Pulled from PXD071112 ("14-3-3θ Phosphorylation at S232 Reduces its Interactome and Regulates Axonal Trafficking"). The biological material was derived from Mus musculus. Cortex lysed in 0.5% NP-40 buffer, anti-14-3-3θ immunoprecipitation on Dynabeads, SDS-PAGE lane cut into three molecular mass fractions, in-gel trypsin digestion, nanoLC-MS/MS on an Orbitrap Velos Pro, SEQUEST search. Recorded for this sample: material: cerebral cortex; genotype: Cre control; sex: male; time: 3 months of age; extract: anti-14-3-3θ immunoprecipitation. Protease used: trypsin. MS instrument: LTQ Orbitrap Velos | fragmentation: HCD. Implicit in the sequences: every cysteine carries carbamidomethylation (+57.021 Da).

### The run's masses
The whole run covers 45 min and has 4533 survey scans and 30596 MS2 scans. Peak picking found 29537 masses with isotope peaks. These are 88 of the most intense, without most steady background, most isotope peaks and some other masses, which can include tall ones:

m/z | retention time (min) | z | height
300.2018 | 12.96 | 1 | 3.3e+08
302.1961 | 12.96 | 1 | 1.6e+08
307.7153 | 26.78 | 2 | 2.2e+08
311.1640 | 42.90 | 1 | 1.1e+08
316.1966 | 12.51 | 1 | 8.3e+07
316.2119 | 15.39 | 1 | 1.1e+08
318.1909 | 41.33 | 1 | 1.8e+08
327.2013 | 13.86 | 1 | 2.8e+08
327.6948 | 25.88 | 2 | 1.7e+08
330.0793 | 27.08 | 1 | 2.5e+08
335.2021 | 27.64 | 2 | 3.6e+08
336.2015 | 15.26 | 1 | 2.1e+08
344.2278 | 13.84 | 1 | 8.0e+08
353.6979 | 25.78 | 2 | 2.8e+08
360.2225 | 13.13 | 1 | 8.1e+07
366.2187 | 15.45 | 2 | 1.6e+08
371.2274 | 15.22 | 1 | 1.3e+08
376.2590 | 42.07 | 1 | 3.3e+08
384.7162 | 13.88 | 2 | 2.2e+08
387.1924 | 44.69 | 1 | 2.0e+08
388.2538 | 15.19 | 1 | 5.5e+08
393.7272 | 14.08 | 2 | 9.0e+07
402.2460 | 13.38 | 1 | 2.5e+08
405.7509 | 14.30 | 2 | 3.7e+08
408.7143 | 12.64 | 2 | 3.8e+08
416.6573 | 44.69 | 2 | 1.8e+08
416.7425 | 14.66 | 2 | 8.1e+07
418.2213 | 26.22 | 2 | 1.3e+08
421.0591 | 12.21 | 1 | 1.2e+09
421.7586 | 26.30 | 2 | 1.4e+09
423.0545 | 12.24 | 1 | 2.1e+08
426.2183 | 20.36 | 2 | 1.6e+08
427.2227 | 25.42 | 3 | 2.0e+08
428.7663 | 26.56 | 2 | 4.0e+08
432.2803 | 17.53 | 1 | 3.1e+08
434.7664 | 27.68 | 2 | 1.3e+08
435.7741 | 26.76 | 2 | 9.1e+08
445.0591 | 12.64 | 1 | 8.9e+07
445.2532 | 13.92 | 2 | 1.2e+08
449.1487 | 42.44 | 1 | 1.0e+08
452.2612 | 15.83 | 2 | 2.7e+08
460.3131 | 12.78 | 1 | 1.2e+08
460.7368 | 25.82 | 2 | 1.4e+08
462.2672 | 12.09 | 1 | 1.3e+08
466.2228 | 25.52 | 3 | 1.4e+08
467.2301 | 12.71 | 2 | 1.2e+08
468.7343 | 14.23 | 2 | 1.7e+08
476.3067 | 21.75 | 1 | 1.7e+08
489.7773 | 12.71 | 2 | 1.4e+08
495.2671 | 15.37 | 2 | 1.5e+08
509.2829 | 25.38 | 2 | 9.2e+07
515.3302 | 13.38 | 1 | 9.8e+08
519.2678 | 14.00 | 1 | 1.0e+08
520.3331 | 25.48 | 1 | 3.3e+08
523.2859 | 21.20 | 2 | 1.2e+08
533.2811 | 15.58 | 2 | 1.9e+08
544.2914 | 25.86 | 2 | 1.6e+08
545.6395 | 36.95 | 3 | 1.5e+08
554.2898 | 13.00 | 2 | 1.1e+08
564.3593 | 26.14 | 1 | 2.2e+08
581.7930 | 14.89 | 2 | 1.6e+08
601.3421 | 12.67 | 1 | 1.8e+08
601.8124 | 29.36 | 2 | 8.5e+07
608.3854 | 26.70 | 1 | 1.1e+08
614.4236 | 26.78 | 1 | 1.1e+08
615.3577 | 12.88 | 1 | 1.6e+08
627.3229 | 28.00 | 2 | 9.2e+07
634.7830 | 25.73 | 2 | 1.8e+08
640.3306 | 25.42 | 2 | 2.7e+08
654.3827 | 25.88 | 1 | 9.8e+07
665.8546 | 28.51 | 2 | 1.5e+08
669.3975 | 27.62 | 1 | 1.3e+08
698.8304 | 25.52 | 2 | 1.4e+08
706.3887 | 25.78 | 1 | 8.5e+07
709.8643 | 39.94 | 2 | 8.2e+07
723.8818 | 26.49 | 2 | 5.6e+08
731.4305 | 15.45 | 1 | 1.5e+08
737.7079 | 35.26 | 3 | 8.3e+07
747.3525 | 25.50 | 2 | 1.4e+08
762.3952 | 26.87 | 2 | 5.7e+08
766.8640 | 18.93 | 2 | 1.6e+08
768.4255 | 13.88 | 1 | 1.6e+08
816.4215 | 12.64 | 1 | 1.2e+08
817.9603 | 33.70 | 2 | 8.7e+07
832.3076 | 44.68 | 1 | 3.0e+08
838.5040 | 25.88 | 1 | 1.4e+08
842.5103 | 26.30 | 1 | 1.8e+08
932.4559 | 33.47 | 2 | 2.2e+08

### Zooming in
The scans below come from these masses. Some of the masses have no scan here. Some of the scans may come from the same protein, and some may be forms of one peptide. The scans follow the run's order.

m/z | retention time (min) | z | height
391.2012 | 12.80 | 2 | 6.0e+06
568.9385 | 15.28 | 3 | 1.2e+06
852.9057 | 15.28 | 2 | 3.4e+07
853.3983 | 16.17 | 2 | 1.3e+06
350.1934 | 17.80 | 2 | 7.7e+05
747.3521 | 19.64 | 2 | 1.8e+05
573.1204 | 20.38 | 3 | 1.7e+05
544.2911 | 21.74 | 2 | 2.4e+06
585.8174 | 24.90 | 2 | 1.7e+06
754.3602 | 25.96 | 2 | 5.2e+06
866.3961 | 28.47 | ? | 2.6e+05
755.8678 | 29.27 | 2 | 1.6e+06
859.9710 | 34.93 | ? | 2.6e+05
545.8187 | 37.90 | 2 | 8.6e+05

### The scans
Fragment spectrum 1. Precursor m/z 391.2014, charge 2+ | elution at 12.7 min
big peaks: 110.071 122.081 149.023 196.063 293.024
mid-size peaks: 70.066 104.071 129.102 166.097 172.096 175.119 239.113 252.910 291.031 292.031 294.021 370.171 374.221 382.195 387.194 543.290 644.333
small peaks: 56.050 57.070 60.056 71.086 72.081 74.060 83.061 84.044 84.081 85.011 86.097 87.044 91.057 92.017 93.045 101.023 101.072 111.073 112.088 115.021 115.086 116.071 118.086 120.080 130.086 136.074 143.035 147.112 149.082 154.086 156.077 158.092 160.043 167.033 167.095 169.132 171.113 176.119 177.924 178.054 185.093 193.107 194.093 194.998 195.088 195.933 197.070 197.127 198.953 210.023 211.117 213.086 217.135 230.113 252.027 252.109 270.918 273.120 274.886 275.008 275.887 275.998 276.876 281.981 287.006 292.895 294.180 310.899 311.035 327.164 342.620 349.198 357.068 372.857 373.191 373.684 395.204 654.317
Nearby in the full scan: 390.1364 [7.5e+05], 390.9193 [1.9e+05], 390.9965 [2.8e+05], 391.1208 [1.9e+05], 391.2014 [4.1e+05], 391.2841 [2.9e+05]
Assigned peaks: 70.07: imm. P | 72.08: imm. V | 74.06: imm. T | 110.07: imm. H | 111.07: imm. H isotope | 112.09: imm. R-NH3 | 158.09: y_1-NH3 | 175.12: y_1 | 211.12: a_2 | 239.11: b_2 | 273.12: y_2-NH3 | 370.17: y_3-NH3 | 382.20: parent-H2O++ | 387.19: y_3 | 395.20: b_4 | 543.29: y_5 | 644.33: y_6
Putative peptide: HTGVPDR (prob. 0.80)

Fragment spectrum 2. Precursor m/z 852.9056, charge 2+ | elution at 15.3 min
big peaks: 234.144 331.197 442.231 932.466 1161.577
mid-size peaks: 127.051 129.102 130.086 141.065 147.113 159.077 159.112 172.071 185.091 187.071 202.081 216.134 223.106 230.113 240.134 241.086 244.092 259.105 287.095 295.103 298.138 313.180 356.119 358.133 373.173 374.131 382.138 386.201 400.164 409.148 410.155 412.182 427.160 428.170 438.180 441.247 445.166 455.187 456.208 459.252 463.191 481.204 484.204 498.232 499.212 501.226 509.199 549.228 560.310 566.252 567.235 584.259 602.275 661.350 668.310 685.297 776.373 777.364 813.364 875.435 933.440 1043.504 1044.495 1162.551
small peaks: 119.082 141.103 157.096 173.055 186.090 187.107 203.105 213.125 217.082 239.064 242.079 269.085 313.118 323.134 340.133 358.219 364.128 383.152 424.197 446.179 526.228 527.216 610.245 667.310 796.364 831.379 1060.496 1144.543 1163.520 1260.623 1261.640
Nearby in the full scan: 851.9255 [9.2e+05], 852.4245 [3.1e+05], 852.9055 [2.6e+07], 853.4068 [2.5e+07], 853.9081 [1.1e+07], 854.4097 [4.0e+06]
Assigned peaks: 129.10: y_1-H2O | 130.09: y_1-NH3 | 147.11: y_1 | 157.10: internal GV | 159.08: a_2 | 159.11: internal SV-CO | 172.07: internal GN | 173.06: internal DG | 185.09: internal PS | 187.07: b_2 | 187.11: internal SV | 202.08: internal NS | 216.13: y_2-H2O | 217.08: internal DT | 230.11: internal TQ | 234.14: y_2 | 244.09: b_3 | 259.11: internal GNS | 331.20: y_3 | 358.13: b_4 | 373.17: internal GVDT | 374.13: internal DGNS | 386.20: internal VTQG | 427.16: b_5-H2O | 441.25: y_4-H2O | 442.23: y_4-NH3 | 445.17: b_5 | 459.25: y_4 | 526.23: b_6-H2O | 527.22: b_6-NH3 | 560.31: y_5 | 661.35: y_6 | 776.37: y_7 | 875.44: y_8 | 932.47: y_9 | 1043.50: y_10-NH3 | 1144.54: y_11-NH3 | 1161.58: y_11 | 1260.62: y_12
Putative peptide: ADGNSVTQGVDTTQPSK (prob. 0.99)

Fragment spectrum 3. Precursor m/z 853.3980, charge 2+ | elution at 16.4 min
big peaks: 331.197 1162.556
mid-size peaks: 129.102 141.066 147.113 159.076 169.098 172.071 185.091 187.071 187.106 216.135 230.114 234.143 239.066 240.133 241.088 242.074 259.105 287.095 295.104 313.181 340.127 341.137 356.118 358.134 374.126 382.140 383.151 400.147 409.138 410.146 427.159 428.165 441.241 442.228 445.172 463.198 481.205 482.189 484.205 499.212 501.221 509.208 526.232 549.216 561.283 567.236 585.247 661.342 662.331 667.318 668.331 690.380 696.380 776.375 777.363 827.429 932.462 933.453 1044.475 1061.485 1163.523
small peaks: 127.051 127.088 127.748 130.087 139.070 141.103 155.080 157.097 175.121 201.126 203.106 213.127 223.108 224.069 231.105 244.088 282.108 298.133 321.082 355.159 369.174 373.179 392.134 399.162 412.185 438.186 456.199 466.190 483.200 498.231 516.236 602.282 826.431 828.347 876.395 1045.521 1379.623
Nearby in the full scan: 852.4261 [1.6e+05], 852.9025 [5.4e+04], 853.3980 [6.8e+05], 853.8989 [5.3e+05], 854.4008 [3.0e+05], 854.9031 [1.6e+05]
Compared with scan 2, the neutral mass is about 0.98 Da heavier. Shared peaks include scan 2's b_2, b_3, b_4, b_5, y_1, y_2 and y_3. Shifted by that mass: scan 2's y_5 to 561.28, y_6 to 662.33, y_7 to 777.36, y_9 to 933.45, y_11 to 1162.56.
Assigned peaks: 129.10: y_1-H2O | 130.09: y_1-NH3 | 147.11: y_1 | 157.10: internal GV | 159.08: a_2 | 169.10: internal SV-H2O | 172.07: internal GN | 185.09: internal PS | 187.07: b_2 | 187.11: internal SV | 216.14: y_2-H2O | 230.11: internal TQ | 234.14: y_2 | 244.09: b_3 | 259.11: internal GNS | 331.20: y_3 | 340.13: b_4-H2O | 358.13: b_4 | 427.16: b_5-H2O | 442.23: y_4-H2O | 445.17: b_5 | 526.23: b_6-H2O | 561.28: y_5 | 662.33: y_6 | 777.36: y_7 | 933.45: y_9 | 1044.48: b_11 | 1162.56: y_11
Putative peptide: ADGNSVTQGVDTTQ[Deamidated]PSK (prob. 0.90)

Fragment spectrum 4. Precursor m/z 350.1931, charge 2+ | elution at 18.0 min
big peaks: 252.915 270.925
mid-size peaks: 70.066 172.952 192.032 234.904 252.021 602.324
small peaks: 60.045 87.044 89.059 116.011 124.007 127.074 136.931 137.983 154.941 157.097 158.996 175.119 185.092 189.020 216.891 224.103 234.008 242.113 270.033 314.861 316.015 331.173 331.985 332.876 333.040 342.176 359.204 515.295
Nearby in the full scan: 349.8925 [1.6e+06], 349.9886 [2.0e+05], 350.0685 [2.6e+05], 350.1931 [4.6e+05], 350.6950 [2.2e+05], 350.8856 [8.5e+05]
Assigned peaks: 60.05: imm. S | 70.07: imm. P | 157.10: a_2 | 175.12: y_1 | 185.09: b_2 | 224.10: b_3-H2O | 242.11: b_3 | 342.18: y_3-NH3 | 359.20: y_3 | 515.30: y_5
Putative peptide: [Delta:H(2)C(2)]-SAGVPSR (prob. 0.25)

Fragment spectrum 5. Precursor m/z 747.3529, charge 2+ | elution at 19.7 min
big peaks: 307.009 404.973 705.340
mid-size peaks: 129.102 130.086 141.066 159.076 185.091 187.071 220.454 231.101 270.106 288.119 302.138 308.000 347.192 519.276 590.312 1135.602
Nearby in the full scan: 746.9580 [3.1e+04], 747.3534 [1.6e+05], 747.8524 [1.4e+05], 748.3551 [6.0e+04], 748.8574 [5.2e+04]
Assigned peaks: 129.10: y_1-H2O | 130.09: y_1-NH3 | 159.08: a_2 | 187.07: b_2 | 270.11: b_3-H2O | 288.12: b_3 | 347.19: y_3 | 519.28: y_5 | 590.31: y_6 | 705.34: y_7
Putative peptide: GETTTEAVDAATAEK (prob. 0.90)

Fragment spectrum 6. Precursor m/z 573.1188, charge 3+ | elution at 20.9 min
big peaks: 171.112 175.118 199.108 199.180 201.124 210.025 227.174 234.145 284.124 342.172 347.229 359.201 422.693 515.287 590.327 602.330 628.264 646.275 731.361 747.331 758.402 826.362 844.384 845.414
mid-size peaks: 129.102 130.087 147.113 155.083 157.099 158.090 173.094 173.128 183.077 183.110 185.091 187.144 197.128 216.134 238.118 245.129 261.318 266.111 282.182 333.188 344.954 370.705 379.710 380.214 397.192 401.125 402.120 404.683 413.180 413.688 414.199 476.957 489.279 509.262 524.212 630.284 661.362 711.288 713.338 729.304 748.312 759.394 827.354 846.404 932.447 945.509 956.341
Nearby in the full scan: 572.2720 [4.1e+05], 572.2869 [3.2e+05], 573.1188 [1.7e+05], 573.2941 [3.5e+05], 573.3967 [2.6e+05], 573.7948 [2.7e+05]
Assigned peaks: nothing assigned
Putative peptide: no peptide assigned

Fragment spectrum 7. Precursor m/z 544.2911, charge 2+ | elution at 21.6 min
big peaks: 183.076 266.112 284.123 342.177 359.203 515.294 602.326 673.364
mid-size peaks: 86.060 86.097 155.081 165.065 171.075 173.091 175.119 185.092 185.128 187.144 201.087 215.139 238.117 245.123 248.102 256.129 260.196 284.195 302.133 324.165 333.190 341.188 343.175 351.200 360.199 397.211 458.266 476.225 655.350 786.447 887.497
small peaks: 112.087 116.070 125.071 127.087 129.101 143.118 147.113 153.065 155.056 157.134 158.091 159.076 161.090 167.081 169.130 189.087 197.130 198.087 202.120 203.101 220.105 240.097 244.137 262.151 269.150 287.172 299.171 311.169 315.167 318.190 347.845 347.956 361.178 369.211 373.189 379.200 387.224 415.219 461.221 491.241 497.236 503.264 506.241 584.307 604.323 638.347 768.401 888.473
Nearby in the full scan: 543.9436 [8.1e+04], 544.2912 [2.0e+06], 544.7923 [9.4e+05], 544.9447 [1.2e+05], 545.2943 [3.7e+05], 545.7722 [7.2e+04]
Assigned peaks: 86.06: a_1 | 86.10: imm. L/I | 112.09: imm. R-NH3 | 157.13: internal LA-CO | 158.09: y_1-NH3 | 159.08: internal AS | 167.08: internal PS-H2O | 171.08: internal ST-H2O | 173.09: a_2 | 175.12: y_1 | 183.08: b_2-H2O | 185.09: internal PS | 185.13: internal LA | 187.14: internal TL-CO | 189.09: internal ST | 197.13: internal VP | 201.09: b_2 | 215.14: internal TL | 244.14: y_2-H2O | 245.12: y_2-NH3 | 262.15: y_2 | 284.12: b_3-H2O | 302.13: b_3 | 315.17: internal ASGV | 342.18: y_3-NH3 | 359.20: y_3 | 387.22: a_4 | 397.21: b_4-H2O | 415.22: b_4 | 515.29: y_5 | 602.33: y_6 | 655.35: y_7-H2O | 673.36: y_7 | 786.45: y_8 | 887.50: y_9
Putative peptide: [Acetyl]-ASTLASGVPSR (prob. 0.90)

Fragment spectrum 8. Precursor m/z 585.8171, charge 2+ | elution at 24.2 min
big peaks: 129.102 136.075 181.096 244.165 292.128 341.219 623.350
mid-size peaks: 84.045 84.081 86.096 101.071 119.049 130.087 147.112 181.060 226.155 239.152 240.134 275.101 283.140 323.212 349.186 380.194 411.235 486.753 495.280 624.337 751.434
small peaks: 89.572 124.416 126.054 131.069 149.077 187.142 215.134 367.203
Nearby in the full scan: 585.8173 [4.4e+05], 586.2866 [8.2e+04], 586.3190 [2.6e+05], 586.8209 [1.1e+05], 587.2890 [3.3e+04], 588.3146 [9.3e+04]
Assigned peaks: 84.05: imm. Q-NH3 | 84.08: imm. K-NH3 | 101.07: imm. Q | 129.10: y_1-H2O | 130.09: y_1-NH3 | 136.08: imm. Y | 147.11: y_1 | 226.16: y_2-H2O | 244.17: y_2 | 275.10: b_2-NH3 | 283.14: internal PGQ | 292.13: b_2 | 341.22: y_3 | 380.19: internal PGQP | 411.24: internal QKPG | 623.35: y_6
Putative peptide: YQQKPGQPPK (prob. 0.99)

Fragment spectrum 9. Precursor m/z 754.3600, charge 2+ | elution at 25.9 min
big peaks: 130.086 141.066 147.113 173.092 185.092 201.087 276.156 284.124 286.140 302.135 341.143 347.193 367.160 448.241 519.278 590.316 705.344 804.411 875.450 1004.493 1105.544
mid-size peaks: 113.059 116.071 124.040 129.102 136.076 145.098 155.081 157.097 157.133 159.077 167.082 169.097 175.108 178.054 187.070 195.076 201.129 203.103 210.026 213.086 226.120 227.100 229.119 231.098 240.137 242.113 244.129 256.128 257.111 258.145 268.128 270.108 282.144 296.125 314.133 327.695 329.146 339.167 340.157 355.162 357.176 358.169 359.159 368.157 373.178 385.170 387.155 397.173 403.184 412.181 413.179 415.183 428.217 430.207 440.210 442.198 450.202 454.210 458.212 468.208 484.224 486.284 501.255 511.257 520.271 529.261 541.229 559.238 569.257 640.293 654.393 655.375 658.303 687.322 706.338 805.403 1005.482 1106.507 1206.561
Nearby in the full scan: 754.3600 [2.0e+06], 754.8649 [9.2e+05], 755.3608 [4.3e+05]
Against scan 5, this peptide measures about 14.01 Da heavier. Shared peaks include scan 5's y_3, y_5, y_6 and y_7. Moved by the same mass: that scan's b_2 to 201.09, b_3 to 302.14.
Assigned peaks: 129.10: y_1-H2O | 130.09: y_1-NH3 | 147.11: y_1 | 159.08: internal DA-CO | 173.09: a_2 | 175.11: internal TT-CO | 185.09: internal TT-H2O | 187.07: internal DA | 201.09: b_2 | 203.10: internal TT | 213.09: internal TE-H2O | 226.12: internal AAT-H2O | 231.10: internal TE | 244.13: internal AAT | 258.15: y_2-H2O | 276.16: y_2 | 284.12: b_3-H2O | 286.14: internal AVD | 302.14: b_3 | 347.19: y_3 | 357.18: internal AVDA | 359.16: internal DAAT | 385.17: b_4-H2O | 403.18: b_4 | 415.18: internal EAVD | 448.24: y_4 | 519.28: y_5 | 590.32: y_6 | 705.34: y_7 | 804.41: y_8 | 875.45: y_9 | 1004.49: y_10 | 1105.54: y_11
Putative peptide: GE[Methyl]TTTEAVDAATAEK (prob. 0.85)

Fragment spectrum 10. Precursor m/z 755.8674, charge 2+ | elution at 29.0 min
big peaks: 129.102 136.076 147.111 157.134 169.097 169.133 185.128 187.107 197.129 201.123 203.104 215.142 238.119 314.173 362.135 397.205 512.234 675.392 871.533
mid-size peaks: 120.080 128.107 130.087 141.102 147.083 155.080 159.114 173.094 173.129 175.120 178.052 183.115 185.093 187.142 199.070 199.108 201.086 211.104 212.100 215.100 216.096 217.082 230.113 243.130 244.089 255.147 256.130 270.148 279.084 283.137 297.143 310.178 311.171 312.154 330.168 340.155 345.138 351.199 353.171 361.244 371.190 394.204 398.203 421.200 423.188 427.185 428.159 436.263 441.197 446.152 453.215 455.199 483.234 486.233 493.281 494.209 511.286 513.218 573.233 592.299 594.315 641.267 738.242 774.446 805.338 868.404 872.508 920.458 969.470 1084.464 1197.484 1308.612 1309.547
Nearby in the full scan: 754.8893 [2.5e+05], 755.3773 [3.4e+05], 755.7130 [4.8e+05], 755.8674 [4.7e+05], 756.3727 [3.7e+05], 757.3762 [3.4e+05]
Assigned peaks: 129.10: y_1-H2O | 130.09: y_1-NH3 | 136.08: imm. Y | 147.11: y_1 | 157.13: a_2 | 185.13: b_2 | 310.18: y_2 | 314.17: b_3 | 397.21: y_3 | 446.15: internal NEDS | 512.23: y_4 | 641.27: y_5 | 868.40: y_7 | 969.47: y_8 | 1084.46: y_9 | 1308.61: y_11-H2O
Putative peptide: IAELDTLNEDSYK (prob. 0.99)

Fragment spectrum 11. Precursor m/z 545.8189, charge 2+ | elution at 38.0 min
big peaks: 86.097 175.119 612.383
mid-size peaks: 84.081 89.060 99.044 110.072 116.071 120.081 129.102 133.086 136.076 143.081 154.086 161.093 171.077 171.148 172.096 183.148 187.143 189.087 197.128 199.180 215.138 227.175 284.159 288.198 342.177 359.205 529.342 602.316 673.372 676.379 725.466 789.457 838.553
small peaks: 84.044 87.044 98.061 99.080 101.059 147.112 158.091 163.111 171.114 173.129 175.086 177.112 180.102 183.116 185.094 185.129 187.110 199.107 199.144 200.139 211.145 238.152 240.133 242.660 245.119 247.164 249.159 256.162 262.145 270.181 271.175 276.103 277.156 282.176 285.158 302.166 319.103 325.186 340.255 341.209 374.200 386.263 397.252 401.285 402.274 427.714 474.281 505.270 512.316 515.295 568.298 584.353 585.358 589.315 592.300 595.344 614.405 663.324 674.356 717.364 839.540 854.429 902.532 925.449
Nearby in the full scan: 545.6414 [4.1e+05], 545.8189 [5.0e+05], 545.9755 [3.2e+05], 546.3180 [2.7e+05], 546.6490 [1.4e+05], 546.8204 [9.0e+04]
Assigned peaks: 84.04: imm. Q-NH3 | 86.10: imm. L/I | 158.09: y_1-NH3 | 161.09: a_2 | 171.08: b_2-H2O | 175.12: y_1 | 189.09: b_2 | 271.18: y_2-NH3 | 284.16: b_3-H2O | 288.20: y_2 | 302.17: b_3 | 397.25: b_4-H2O | 401.29: y_3 | 512.32: y_4-NH3 | 529.34: y_4 | 676.38: y_5 | 725.47: y_6-CH4SO | 789.46: y_6 | 902.53: y_7
Putative peptide: STLIM[Oxidation]QLLR (prob. 0.99)

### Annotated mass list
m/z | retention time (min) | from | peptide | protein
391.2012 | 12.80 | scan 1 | HTGVPDR (uncertain) | Igkv6-23, if the peptide is right
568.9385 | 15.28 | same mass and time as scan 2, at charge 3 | ADGNSVTQGVDTTQPSK | -
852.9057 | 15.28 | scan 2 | ADGNSVTQGVDTTQPSK | -
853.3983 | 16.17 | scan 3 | ADGNSVTQGVDTTQ[Deamidated]PSK | -
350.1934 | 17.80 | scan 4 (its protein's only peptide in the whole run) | [Delta:H(2)C(2)]-SAGVPSR (only a guess) | Ptbp1, if the peptide is right (rests on one peptide)
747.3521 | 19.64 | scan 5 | GETTTEAVDAATAEK | spg of Streptococcus sp., a contaminant
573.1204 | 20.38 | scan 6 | not assigned | -
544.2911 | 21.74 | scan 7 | [Acetyl]-ASTLASGVPSR | -
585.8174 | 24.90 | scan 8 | YQQKPGQPPK | -
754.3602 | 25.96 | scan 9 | GE[Methyl]TTTEAVDAATAEK | spg of Streptococcus sp., a contaminant
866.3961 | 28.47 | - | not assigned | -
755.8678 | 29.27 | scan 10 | IAELDTLNEDSYK | Ywhaq (or a close relative)
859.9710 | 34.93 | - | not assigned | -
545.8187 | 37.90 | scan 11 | STLIM[Oxidation]QLLR | Ywhaq (or a close relative)

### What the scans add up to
- Scans 10 and 11: 2 peptides of 14-3-3 protein theta (Ywhaq, P68254). These scans cover residues 200-212 and 214-222 of its 245 residues. Each could also come from a close relative.